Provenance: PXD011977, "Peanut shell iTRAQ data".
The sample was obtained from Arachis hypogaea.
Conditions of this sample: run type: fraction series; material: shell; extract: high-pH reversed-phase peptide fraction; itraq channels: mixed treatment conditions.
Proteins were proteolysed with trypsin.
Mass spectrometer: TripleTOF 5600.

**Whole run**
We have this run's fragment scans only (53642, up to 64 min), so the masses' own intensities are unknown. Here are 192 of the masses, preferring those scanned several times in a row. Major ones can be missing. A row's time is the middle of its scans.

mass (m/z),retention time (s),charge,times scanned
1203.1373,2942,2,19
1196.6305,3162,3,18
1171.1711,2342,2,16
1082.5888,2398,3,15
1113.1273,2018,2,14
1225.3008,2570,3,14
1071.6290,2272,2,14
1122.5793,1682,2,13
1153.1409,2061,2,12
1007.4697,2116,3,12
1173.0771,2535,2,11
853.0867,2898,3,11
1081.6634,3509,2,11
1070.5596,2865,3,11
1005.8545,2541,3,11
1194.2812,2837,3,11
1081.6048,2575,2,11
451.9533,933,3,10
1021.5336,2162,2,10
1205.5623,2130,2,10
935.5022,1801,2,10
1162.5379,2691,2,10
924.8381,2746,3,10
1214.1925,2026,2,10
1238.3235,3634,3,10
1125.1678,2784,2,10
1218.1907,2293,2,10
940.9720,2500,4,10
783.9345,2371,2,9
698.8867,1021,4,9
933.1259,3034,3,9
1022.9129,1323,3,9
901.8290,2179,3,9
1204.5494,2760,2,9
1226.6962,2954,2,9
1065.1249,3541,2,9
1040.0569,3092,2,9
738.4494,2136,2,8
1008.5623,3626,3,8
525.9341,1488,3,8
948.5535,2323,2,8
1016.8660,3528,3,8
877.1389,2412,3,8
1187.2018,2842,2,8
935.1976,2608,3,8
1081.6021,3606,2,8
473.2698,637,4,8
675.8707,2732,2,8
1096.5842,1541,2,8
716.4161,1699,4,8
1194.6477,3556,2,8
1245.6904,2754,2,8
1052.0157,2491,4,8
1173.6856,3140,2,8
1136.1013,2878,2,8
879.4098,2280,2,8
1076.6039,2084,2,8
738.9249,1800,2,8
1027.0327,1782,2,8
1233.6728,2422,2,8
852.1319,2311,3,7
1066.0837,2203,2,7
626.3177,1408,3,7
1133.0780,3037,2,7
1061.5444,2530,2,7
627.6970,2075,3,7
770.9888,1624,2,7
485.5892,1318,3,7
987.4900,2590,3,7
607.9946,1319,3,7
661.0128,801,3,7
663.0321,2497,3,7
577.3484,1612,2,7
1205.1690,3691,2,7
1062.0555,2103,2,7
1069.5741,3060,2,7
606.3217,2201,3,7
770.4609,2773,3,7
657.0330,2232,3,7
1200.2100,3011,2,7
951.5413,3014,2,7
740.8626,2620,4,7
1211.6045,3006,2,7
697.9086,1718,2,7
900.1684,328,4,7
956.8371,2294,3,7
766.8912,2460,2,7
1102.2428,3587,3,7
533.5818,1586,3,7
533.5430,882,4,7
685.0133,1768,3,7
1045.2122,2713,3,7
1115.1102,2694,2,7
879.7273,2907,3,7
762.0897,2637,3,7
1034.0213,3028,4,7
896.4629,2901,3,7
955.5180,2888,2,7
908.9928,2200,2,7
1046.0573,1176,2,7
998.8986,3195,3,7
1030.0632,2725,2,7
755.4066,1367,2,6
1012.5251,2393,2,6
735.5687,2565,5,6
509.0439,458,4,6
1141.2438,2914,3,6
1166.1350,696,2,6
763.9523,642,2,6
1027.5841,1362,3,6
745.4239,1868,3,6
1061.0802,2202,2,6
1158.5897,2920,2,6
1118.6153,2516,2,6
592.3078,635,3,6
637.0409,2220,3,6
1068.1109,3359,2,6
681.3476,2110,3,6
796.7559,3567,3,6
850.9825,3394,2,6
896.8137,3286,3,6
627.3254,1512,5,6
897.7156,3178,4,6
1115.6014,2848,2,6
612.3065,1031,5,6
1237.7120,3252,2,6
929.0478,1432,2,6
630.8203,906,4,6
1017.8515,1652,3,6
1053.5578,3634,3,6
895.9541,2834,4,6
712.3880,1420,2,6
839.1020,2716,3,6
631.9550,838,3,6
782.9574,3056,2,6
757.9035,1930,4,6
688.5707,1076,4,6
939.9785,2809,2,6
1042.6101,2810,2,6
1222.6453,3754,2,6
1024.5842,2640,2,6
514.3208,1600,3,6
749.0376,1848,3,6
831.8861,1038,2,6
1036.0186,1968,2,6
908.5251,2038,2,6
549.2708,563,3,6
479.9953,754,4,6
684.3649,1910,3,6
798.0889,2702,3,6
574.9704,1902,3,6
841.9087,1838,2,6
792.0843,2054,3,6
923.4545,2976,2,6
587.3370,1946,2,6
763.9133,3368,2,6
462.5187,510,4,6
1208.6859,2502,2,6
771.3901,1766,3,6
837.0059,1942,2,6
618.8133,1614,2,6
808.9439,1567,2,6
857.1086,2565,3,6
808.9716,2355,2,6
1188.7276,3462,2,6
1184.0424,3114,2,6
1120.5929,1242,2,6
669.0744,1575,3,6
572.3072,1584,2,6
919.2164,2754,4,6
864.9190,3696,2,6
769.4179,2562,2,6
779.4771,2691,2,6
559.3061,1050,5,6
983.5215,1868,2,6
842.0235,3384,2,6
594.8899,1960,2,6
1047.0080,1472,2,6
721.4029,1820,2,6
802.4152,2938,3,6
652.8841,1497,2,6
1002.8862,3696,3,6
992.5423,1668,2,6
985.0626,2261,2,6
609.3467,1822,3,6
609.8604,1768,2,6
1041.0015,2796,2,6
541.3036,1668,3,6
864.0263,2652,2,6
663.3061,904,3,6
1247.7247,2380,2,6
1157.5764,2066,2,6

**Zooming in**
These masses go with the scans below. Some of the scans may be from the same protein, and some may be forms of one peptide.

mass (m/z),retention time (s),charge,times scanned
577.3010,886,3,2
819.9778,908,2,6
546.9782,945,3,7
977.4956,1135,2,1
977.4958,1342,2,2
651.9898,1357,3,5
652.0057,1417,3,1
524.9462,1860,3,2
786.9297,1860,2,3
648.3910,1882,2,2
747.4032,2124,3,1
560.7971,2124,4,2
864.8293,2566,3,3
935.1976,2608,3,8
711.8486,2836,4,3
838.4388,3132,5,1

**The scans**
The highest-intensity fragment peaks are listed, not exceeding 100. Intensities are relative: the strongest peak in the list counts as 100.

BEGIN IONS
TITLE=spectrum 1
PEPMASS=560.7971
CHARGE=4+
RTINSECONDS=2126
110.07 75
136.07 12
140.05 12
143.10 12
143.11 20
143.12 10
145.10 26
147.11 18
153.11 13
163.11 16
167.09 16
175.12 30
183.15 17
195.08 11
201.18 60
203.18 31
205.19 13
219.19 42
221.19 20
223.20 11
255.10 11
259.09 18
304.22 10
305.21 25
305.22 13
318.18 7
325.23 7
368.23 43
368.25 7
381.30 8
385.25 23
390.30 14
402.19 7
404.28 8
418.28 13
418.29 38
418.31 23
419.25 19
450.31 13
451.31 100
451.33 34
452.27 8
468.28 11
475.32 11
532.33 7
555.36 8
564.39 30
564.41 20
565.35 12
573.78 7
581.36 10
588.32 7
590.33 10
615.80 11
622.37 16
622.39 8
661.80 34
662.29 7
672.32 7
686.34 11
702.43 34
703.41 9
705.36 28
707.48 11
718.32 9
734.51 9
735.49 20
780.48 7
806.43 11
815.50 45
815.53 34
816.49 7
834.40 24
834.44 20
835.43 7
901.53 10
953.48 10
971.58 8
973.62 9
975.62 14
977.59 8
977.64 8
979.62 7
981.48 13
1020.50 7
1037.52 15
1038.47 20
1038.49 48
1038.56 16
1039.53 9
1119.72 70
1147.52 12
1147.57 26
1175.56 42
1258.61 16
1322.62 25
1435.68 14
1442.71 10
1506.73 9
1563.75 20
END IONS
Leading candidate: (itraq8)-LGDDEFGHM(ox)LAGILK(itraq8), 99%
Fragment ions:
- 110.07: immonium H
- 390.30: a1
- 418.29: b1
- 451.31: y1
- 475.32: b2
- 564.39: y2
- 590.33: b3
- 661.80: b9^2+
- 705.36: b4
- 734.51: y4
- 834.40: b5
- 953.48: a6
- 981.48: b6
- 1020.50: b7-H2O
- 1038.49: b7
- 1147.57: a8
- 1175.56: b8
- 1322.62: b9
- 1435.68: b10
- 1442.71: b11-CH4SO
- 1506.73: b11
- 1563.75: b12

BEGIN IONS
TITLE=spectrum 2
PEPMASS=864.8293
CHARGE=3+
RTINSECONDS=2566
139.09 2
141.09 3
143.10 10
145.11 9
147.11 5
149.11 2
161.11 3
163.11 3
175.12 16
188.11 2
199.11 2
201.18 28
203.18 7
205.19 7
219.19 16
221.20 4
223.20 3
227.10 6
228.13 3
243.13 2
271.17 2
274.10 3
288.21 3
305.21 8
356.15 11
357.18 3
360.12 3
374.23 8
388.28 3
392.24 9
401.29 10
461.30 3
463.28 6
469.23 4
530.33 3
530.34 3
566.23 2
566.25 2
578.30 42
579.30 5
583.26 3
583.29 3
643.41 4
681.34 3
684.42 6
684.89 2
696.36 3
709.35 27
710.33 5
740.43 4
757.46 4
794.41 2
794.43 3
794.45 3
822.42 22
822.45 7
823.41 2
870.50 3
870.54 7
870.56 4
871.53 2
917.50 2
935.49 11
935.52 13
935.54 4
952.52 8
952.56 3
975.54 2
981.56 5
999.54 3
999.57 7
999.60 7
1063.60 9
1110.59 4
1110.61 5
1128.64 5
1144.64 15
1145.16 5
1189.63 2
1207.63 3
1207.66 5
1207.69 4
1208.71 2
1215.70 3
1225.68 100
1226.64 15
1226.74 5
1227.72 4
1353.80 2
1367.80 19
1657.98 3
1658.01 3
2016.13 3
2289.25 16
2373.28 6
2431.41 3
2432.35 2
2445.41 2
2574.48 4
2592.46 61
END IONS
Leading candidate: (itraq8)-SADMLLK(itraq8)PEELNLELIR, 99%
Fragment ions:
- 175.12: y1
- 199.11: int PE-CO
- 227.10: int PE
- 228.13: int LN
- 243.13: int EL
- 271.17: y2-NH3
- 288.21: y2
- 356.15: int PEE
- 357.18: int ELN
- 392.24: b1
- 401.29: y3
- 463.28: b2
- 530.33: y4
- 578.30: b3
- 643.41: y5
- 684.42: b7^2+
- 709.35: b4
- 740.43: y6-NH3
- 757.46: y6
- 822.42: b5
- 870.54: y7
- 917.50: b6-H2O
- 935.52: b6
- 975.54: b12^2+
- 981.56: y8-H2O
- 999.60: y8
- 1110.61: y9-H2O
- 1128.64: y9
- 1144.64: b15-NH3^2+
- 1207.66: y10-H2O
- 1225.68: y10
- 1367.80: b7
- 1657.98: y11

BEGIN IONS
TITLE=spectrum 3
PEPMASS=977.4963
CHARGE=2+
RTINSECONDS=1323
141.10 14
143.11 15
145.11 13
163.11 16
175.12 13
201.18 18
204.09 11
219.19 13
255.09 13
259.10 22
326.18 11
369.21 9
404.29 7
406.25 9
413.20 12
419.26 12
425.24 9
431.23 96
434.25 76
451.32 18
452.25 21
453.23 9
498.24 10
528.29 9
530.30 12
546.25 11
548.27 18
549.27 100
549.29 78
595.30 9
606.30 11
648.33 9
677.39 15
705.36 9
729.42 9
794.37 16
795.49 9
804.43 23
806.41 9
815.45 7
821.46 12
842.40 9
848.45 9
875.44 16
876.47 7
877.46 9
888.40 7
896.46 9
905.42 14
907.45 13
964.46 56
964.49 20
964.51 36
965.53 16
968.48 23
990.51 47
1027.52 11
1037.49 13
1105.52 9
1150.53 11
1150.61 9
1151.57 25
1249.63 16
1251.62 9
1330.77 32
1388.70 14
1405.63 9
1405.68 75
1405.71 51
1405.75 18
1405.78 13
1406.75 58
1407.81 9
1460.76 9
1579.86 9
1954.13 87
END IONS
Leading candidate: (itraq8)-EN(deam)GVVADGITFDQGAR, 99%
Fragment ions:
- 175.12: y1
- 406.25: a1
- 431.23: y4
- 434.25: b1
- 549.27: b2
- 606.30: b3
- 705.36: b4
- 794.37: y7
- 804.43: b5
- 907.45: y8
- 964.49: y9
- 968.48: precursor-H2O^2+
- 990.51: b7
- 1150.53: y11
- 1249.63: y12
- 1388.70: y14-NH3
- 1405.71: y14

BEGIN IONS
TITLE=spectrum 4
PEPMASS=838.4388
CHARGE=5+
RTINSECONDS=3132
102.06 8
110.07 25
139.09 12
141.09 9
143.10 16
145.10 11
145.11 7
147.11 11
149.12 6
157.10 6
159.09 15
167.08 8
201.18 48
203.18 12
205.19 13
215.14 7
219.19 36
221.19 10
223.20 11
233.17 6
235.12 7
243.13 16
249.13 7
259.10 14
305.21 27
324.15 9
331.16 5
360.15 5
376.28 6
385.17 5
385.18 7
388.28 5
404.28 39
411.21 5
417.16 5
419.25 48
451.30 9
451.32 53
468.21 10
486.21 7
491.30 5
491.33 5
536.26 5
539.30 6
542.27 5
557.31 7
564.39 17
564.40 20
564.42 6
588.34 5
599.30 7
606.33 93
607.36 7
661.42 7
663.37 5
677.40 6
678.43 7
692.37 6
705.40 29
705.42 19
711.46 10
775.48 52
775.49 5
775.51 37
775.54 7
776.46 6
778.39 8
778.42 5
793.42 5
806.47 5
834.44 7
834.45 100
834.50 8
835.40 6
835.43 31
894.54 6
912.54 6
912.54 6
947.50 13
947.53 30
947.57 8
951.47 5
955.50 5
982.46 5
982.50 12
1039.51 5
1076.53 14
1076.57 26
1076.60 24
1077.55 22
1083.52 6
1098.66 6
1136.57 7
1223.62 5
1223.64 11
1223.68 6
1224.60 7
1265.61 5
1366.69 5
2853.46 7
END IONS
Leading candidate: (itraq8)-VSDVELEFLTGSDK(itraq8)IDDESAMSLWHPNLK(itraq8), 90%
Fragment ions:
- 102.06: immonium E
- 110.07: immonium H
- 159.09: immonium W
- 305.21: whole tag
- 376.28: a1
- 404.28: b1
- 451.32: y1
- 491.30: b2
- 564.40: y2
- 588.34: b3-H2O
- 606.33: b3
- 661.42: y3-NH3
- 678.43: y3
- 705.40: b4
- 775.49: y4
- 834.45: b5
- 912.54: y5
- 947.53: b6
- 951.47: y20^3+
- 1076.57: b7
- 1223.64: b8

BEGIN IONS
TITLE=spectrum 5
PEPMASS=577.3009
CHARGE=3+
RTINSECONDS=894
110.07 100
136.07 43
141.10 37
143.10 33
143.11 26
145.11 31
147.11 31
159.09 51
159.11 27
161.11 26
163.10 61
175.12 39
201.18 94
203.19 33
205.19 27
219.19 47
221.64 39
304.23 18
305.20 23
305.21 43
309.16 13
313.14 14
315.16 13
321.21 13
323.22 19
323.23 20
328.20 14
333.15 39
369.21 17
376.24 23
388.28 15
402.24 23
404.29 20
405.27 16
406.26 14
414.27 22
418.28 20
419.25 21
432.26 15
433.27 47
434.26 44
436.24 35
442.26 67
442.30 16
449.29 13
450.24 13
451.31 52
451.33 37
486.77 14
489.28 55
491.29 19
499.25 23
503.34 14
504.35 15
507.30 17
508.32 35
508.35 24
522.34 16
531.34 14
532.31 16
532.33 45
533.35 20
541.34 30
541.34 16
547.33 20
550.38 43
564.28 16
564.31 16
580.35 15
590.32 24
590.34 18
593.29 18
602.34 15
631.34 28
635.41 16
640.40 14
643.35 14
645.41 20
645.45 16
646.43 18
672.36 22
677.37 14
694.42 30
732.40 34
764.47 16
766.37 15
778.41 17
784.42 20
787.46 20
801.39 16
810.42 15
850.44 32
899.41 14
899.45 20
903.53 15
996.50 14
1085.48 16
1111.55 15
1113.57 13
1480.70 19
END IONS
Leading candidate: (itraq8)-QVIWDGHTGSIGR, 99%
Fragment ions:
- 110.07: immonium H
- 159.09: immonium W
- 175.12: y1
- 305.21: whole tag
- 328.20: y3-NH3
- 405.27: a1
- 432.26: y4
- 433.27: b1
- 489.28: y5
- 504.35: a2
- 532.33: b2
- 590.34: y6
- 778.41: b12^2+
- 784.42: y8
- 899.45: y9

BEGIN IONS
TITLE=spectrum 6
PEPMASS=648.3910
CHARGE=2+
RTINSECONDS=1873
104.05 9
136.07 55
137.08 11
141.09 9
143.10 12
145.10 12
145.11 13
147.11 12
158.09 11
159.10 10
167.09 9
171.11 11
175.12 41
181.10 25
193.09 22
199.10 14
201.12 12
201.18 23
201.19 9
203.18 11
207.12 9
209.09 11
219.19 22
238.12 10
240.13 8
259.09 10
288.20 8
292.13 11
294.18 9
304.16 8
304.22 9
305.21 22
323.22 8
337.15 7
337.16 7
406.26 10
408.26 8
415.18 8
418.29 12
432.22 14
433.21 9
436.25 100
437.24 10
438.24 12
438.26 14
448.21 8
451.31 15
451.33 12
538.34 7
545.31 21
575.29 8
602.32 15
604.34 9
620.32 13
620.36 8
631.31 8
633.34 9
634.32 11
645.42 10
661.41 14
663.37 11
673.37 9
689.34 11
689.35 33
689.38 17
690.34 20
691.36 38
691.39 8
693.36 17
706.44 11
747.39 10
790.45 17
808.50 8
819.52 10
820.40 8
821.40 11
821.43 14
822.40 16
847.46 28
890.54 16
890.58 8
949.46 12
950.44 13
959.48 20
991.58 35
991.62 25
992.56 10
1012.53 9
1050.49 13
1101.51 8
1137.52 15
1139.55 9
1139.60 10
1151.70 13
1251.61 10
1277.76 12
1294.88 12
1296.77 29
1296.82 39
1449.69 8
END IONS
Leading candidate: (itraq8)-TALAFVTLR, 90%
Fragment ions:
- 158.09: y1-NH3
- 175.12: y1
- 288.20: y2
- 406.26: b1
- 661.41: b4
- 706.44: y6
- 808.50: b5
- 819.52: y7
- 890.54: y8

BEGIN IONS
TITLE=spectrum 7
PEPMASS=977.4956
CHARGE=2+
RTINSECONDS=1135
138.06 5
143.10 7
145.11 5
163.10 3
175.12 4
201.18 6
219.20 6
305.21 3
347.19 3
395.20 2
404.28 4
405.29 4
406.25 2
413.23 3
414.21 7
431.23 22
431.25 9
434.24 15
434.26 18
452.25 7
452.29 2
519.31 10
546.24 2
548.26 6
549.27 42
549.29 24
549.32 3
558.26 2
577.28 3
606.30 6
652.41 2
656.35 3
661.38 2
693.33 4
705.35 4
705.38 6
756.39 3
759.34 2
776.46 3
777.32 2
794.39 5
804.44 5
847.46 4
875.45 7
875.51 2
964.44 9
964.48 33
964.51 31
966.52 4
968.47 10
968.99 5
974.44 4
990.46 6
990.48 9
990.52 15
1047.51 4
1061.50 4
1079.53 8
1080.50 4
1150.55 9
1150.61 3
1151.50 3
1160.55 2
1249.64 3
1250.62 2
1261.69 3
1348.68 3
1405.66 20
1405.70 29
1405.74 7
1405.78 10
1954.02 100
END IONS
The same precursor as scan 3, but 3 min earlier. Shared peaks include scan 3's b5, b7, y1, y4, y7, y9, y11 and y14.
Leading candidate: (itraq8)-EN(deam)GVVADGITFDQGAR, 99%
Fragment ions:
- 175.12: y1
- 305.21: whole tag
- 414.21: y4-NH3
- 431.23: y4
- 434.26: b1
- 549.29: b2
- 606.30: b3
- 693.33: y6
- 705.38: b4
- 794.39: y7
- 804.44: b5
- 964.48: y9
- 968.47: precursor-H2O^2+
- 968.99: precursor-NH3^2+
- 990.52: b7
- 1047.51: b8
- 1061.50: y10-H2O
- 1150.55: y11
- 1348.68: y13
- 1405.70: y14

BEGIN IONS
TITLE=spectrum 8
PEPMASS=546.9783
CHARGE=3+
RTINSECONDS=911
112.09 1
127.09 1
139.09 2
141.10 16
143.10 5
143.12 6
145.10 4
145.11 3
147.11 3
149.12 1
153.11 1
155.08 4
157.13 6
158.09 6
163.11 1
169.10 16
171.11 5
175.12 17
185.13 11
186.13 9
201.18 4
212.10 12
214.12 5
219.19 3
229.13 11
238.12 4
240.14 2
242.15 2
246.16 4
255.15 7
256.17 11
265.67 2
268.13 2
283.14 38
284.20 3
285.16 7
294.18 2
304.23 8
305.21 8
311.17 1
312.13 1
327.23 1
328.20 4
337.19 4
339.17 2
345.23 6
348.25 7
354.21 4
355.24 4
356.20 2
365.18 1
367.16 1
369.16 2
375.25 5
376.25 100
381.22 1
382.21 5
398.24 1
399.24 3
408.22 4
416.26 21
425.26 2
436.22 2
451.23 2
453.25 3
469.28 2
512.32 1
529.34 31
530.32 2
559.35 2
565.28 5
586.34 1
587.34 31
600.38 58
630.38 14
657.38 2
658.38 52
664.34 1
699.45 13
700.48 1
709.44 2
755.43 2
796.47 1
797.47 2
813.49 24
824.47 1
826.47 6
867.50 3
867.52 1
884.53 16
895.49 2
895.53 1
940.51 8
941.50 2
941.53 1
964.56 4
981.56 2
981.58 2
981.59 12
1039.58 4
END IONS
Leading candidate: (itraq8)-APGGAPANVAIAVAR, 99%
Fragment ions:
- 112.09: immonium R-NH3
- 127.09: int PG-CO
- 141.10: int AP-CO
- 143.12: int VA-CO
- 155.08: int PG
- 157.13: int AI-CO
- 158.09: y1-NH3
- 169.10: int AP
- 171.11: int VA
- 175.12: y1
- 185.13: int AI
- 212.10: int PGG
- 229.13: y2-NH3
- 240.14: int APA
- 242.15: int AVA
- 246.16: y2
- 256.17: int AIA
- 283.14: int PAN
- 284.20: int VAI
- 285.16: int ANV
- 305.21: whole tag
- 328.20: y3-NH3
- 345.23: y3
- 348.25: a1
- 355.24: int VAIA
- 376.25: b1
- 382.21: int PANV
- 398.24: int NVAI
- 399.24: y4-NH3
- 416.26: y4
- 451.23: int PGGAPA
- 453.25: int PANVA
- 512.32: b3-H2O
- 529.34: y5
- 530.32: b3
- 559.35: a4
- 587.34: b4
- 600.38: y6
- 630.38: a5
- 658.38: b5
- 699.45: y7
- 755.43: b6
- 796.47: y8-NH3
- 813.49: y8
- 826.47: b7
- 867.50: y9-NH3
- 884.53: y9
- 940.51: b8
- 964.56: y10-NH3
- 981.58: y10
- 1039.58: b9

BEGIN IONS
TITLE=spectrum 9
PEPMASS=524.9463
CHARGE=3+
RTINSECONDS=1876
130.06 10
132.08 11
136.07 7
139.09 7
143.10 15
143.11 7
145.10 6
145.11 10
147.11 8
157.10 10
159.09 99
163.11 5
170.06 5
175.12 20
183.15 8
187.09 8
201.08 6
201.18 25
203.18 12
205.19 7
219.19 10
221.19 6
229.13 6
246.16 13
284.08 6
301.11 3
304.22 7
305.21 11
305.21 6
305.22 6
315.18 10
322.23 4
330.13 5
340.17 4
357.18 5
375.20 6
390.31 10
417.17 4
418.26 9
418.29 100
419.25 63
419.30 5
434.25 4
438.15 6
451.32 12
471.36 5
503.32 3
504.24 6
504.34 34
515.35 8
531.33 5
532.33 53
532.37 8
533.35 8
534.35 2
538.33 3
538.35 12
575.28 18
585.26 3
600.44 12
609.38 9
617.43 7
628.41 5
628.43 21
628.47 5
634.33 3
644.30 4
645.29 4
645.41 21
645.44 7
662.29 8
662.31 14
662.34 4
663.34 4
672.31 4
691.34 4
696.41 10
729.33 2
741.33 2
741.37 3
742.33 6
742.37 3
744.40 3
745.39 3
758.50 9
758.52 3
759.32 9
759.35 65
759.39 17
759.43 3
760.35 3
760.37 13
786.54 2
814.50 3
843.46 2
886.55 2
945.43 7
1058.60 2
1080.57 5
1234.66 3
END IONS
Leading candidate: (itraq8)-LPLWPSAEEAR, 99%
Fragment ions:
- 159.09: immonium W
- 175.12: y1
- 229.13: y2-NH3
- 246.16: y2
- 305.21: whole tag
- 330.13: int AEE
- 357.18: y3-H2O
- 375.20: y3
- 390.31: a1
- 418.29: b1
- 504.24: y4
- 515.35: b2
- 575.28: y5
- 600.44: a3
- 628.43: b3
- 644.30: y6-H2O
- 645.29: y6-NH3
- 662.31: y6
- 742.33: y7-NH3
- 759.35: y7
- 814.50: b4
- 945.43: y8

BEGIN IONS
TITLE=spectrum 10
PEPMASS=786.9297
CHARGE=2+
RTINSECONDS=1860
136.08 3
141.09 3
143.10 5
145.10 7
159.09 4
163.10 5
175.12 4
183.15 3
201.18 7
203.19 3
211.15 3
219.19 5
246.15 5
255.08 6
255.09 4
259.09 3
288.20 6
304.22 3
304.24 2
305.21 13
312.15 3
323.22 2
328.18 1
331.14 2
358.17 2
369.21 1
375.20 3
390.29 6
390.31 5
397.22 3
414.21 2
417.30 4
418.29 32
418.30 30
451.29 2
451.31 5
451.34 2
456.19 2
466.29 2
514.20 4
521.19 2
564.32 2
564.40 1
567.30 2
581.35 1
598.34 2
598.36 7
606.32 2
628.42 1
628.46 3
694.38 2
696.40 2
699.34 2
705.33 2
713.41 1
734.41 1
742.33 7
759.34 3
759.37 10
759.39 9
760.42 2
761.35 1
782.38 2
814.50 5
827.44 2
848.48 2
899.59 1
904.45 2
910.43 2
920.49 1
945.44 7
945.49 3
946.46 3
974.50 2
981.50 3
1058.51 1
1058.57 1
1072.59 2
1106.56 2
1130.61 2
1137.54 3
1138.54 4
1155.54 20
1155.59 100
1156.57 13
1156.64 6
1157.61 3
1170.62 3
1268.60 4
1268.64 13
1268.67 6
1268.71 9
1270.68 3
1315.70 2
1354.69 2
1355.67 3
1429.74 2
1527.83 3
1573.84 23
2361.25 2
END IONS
Same neutral mass as scan 9, in a different charge state and at about the same time. The peaks in common include scan 9's b1, b4, y1, y2, y3, y7 and y8.
Leading candidate: (itraq8)-LPLWPSAEEAR, 99%
Fragment ions:
- 159.09: immonium W
- 175.12: y1
- 246.15: y2
- 305.21: whole tag
- 358.17: y3-NH3
- 375.20: y3
- 390.31: a1
- 397.22: int PLW
- 418.29: b1
- 628.42: b3
- 742.33: y7-NH3
- 759.37: y7
- 814.50: b4
- 945.44: y8
- 1058.51: y9
- 1137.54: y10-H2O
- 1138.54: y10-NH3
- 1155.59: y10

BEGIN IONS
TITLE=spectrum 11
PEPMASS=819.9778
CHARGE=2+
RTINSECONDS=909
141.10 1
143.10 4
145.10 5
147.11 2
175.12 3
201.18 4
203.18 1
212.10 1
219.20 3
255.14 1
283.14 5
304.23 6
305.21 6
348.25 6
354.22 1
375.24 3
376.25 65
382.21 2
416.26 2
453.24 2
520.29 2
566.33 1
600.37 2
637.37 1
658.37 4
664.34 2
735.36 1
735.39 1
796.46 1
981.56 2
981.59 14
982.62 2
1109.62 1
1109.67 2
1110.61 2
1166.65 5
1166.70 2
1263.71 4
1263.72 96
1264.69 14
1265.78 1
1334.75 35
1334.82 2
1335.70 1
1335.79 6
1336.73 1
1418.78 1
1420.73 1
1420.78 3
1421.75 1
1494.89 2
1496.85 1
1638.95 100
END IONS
Same neutral mass as scan 8, in a different charge state and at about the same time. Shared peaks include scan 8's b1, b5, y1, y4, y6 and y10.
Leading candidate: (itraq8)-APGGAPANVAIAVAR, 99%
Fragment ions:
- 175.12: y1
- 212.10: int PGG
- 305.21: whole tag
- 348.25: a1
- 376.25: b1
- 382.21: int PANV
- 416.26: y4
- 453.24: int PANVA
- 566.33: int PANVAI
- 600.37: y6
- 658.37: b5
- 796.46: y8-NH3
- 981.59: y10
- 1109.62: y12
- 1110.61: b10
- 1166.65: y13
- 1263.72: y14
- 1638.95: precursor

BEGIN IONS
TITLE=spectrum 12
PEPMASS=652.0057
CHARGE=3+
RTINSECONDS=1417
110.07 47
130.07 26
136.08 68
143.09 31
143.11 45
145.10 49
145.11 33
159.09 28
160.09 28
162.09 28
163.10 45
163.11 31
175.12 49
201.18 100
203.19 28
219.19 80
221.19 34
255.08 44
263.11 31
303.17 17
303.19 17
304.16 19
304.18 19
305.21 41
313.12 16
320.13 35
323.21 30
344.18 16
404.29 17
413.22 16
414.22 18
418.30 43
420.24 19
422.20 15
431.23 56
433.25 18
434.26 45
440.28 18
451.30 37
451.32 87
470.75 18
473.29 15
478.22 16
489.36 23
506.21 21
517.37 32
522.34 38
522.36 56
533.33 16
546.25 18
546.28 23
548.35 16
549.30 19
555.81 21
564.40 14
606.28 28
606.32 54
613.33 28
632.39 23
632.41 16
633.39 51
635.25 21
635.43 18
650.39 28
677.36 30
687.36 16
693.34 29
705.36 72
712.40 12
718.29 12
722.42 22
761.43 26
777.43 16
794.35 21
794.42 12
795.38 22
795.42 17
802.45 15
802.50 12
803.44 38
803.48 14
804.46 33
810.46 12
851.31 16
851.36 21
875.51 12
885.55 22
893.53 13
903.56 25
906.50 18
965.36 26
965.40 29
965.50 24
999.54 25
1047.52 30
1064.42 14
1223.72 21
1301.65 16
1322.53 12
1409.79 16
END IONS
Leading candidate: unassigned

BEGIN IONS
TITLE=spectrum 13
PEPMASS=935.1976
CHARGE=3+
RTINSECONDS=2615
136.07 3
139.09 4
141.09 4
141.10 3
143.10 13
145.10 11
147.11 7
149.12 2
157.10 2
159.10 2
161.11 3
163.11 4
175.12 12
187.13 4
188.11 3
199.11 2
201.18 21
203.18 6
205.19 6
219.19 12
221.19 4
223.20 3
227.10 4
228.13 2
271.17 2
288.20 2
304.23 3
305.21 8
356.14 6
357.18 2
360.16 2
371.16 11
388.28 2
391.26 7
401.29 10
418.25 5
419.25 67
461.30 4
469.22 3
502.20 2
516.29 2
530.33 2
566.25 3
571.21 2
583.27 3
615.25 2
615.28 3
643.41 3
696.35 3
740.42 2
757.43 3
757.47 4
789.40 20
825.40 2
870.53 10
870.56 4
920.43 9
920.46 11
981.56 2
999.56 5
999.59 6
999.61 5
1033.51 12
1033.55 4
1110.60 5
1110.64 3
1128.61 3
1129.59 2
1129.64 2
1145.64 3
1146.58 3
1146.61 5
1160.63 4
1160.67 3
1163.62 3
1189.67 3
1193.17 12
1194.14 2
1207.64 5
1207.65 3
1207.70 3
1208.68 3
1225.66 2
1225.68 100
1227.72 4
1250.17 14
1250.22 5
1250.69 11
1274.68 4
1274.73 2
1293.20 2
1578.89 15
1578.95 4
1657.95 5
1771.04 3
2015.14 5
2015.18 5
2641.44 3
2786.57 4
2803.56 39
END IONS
Against scan 2, the neutral mass is about 211.10 Da heavier. Recurring here: scan 2's y2, y3, y4, y5, y7, y8, y10 and y11. Moved by the same mass: that scan's b3 to 789.40 (b5 here), b4 to 920.46 (b6 here), b5 to 1033.51 (b7 here), b6 to 1146.61 (b8 here), b7 to 1578.89 (b9 here).
Leading candidate: (itraq8)-NPSADMLLK(itraq8)PEELNLELIR, 99%
Fragment ions:
- 175.12: y1
- 199.11: int PE-CO
- 227.10: int PE
- 271.17: y2-NH3
- 288.20: y2
- 305.21: whole tag
- 356.14: int PEE
- 371.16: int PSAD
- 391.26: a1
- 401.29: y3
- 419.25: b1
- 469.22: int PEEL
- 530.33: y4
- 583.27: int PEELN
- 643.41: y5
- 696.35: int PEELNL
- 740.42: y6-NH3
- 789.40: b5
- 870.53: y7
- 920.46: b6
- 981.56: y8-H2O
- 999.59: y8
- 1033.51: b7
- 1110.60: y9-H2O
- 1128.61: y9
- 1129.59: b8-NH3
- 1146.61: b8
- 1193.17: y18^2+
- 1207.65: y10-H2O
- 1225.68: y10
- 1250.17: b17-NH3^2+
- 1578.89: b9
- 1657.95: y11
- 1771.04: y12
- 2015.18: y14
- 2803.56: precursor

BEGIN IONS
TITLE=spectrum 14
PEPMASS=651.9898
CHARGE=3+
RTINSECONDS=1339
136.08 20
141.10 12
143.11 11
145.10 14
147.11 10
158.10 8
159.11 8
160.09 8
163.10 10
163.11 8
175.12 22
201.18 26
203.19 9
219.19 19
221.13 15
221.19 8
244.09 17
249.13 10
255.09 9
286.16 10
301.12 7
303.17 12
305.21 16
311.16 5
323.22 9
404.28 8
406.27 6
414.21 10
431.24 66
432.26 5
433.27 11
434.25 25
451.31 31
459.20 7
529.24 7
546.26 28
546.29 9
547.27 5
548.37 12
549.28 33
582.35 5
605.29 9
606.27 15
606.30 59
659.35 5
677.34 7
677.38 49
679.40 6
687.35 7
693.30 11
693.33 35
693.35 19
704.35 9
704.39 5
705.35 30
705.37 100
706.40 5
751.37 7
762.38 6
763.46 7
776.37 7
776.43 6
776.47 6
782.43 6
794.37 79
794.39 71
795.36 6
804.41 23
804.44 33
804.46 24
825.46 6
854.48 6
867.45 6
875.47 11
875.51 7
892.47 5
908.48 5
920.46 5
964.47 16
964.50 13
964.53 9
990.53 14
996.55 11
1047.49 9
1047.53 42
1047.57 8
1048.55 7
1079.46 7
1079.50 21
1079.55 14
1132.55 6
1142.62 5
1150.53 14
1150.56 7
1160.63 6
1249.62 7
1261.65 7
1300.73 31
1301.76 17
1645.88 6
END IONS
Same neutral mass as scan 7, at another charge, but 3 min later. The peaks in common include that scan's b5, b8, y1, y4, y6, y7, y9 and y11.
Leading candidate: (itraq8)-EN(deam)GVVADGITFDQGAR, 99%
Fragment ions:
- 158.10: y1-NH3
- 175.12: y1
- 244.09: int DQ
- 286.16: y3-NH3
- 303.17: y3
- 406.27: a1
- 414.21: y4-NH3
- 431.24: y4
- 434.25: b1
- 529.24: y5-NH3
- 546.26: y5
- 549.28: b2
- 606.30: b3
- 677.38: a4
- 687.35: b4-H2O
- 693.33: y6
- 705.37: b4
- 776.37: y7-H2O
- 794.37: y7
- 804.44: b5
- 875.47: b6
- 964.47: y9
- 1047.53: b8
- 1079.50: y10
- 1132.55: y11-H2O
- 1142.62: b9-H2O
- 1150.56: y11
- 1160.63: b9
- 1249.62: y12
- 1261.65: b10

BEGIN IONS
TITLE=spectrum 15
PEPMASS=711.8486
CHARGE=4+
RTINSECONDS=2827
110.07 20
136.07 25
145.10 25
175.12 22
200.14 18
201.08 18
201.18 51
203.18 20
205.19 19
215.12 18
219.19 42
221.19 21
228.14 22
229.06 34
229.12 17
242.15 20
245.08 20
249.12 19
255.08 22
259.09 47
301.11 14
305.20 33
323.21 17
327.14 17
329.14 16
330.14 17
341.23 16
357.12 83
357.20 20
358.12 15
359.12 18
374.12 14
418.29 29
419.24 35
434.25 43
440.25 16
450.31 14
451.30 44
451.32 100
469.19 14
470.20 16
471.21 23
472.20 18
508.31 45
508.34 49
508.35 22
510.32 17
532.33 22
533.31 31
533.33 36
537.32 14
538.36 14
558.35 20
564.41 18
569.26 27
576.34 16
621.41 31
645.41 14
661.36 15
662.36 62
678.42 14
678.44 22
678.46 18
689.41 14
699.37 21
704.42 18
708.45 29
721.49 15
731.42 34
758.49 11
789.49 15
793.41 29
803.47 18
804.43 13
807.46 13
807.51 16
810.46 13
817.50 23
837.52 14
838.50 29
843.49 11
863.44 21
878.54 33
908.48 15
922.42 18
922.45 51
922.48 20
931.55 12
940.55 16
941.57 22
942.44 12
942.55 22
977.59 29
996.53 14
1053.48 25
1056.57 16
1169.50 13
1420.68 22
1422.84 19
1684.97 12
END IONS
Leading candidate: (itraq8)-EVEMEMDEEEAQLVAEGLGK(itraq8), 99%
Fragment ions:
- 434.25: b1
- 451.32: y1
- 508.34: y2
- 533.33: b2
- 662.36: b3
- 678.44: y4
- 793.41: b4
- 922.45: b5
- 977.59: y7
- 1053.48: b6

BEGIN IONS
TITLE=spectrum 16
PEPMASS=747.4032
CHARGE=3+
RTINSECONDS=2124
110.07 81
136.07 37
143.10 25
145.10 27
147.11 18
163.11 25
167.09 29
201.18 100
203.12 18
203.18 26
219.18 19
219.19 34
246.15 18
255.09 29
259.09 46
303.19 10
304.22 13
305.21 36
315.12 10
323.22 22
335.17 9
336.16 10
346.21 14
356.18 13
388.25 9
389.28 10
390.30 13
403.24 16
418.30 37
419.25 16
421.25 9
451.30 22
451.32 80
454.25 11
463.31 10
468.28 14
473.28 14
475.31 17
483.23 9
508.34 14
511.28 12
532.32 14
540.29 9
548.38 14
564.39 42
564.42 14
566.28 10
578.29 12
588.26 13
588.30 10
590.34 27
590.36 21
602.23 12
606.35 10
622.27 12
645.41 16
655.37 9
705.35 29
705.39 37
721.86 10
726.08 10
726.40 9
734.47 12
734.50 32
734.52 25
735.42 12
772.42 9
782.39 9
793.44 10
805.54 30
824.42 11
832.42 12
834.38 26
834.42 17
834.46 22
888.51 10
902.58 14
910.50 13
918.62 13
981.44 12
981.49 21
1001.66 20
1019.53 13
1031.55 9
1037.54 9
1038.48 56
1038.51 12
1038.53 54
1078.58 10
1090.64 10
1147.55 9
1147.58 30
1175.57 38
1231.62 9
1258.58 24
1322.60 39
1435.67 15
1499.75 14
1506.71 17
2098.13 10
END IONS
Same neutral mass as scan 1, at another charge and at about the same time. Shared peaks include that scan's b5, b6, b7, b8, b9, b10, b11 and y4.
Leading candidate: (itraq8)-LGDDEFGHM(ox)LAGILK(itraq8), 99%
Fragment ions:
- 110.07: immonium H
- 390.30: a1
- 418.30: b1
- 451.30: y6-NH3^2+
- 451.32: y1
- 475.31: b2
- 590.34: b3
- 726.08: precursor-CH4SO^3+
- 734.50: y4
- 782.39: b12^2+
- 805.54: y5
- 834.42: b5
- 918.62: y6
- 981.49: b6
- 1038.51: b7
- 1175.57: b8
- 1322.60: b9
- 1435.67: b10
- 1499.75: b12-CH4SO
- 1506.71: b11

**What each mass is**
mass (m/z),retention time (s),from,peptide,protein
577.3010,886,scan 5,(itraq8)-QVIWDGHTGSIGR,Splicing factor 3A subunit 1 (A0A445BEY0)
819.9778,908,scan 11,(itraq8)-APGGAPANVAIAVAR,fructokinase (A0A445BV50)
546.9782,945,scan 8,(itraq8)-APGGAPANVAIAVAR,fructokinase (A0A445BV50)
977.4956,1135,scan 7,(itraq8)-EN(deam)GVVADGITFDQGAR,fructokinase (A0A445BV50)
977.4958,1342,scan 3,(itraq8)-EN(deam)GVVADGITFDQGAR,fructokinase (A0A445BV50)
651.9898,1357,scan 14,(itraq8)-EN(deam)GVVADGITFDQGAR,fructokinase (A0A445BV50)
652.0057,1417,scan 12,unknown,-
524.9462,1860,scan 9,(itraq8)-LPLWPSAEEAR,fructokinase (A0A445BV50)
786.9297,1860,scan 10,(itraq8)-LPLWPSAEEAR,fructokinase (A0A445BV50)
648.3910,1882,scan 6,(itraq8)-TALAFVTLR,fructokinase (A0A445BV50)
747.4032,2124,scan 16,(itraq8)-LGDDEFGHM(ox)LAGILK(itraq8),fructokinase (A0A445BV50)
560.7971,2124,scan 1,(itraq8)-LGDDEFGHM(ox)LAGILK(itraq8),fructokinase (A0A445BV50)
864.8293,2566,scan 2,(itraq8)-SADMLLK(itraq8)PEELNLELIR,fructokinase (A0A445BV50)
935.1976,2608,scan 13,(itraq8)-NPSADMLLK(itraq8)PEELNLELIR,fructokinase (A0A445BV50)
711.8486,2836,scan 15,(itraq8)-EVEMEMDEEEAQLVAEGLGK(itraq8),Splicing factor 3A subunit 1 (A0A445BEY0)
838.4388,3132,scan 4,(itraq8)-VSDVELEFLTGSDK(itraq8)IDDESAMSLWHPNLK(itraq8),fructokinase (A0A445BV50)

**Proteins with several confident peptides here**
- Scans 1, 2, 3, 4, 6, 7, 8, 9, 10, 11, 13, 14 and 16: 8 peptides of fructokinase (Ahy_A08g039047, A0A445BV50). These scans cover residues 43-57, 68-107, 119-137, 180-190 and 205-233 of its 330 residues.
- Scans 5 and 15: 2 peptides of Splicing factor 3A subunit 1 (Ahy_A09g042150, A0A445BEY0). These scans cover residues 762-781 and 916-928 of its 1227 residues.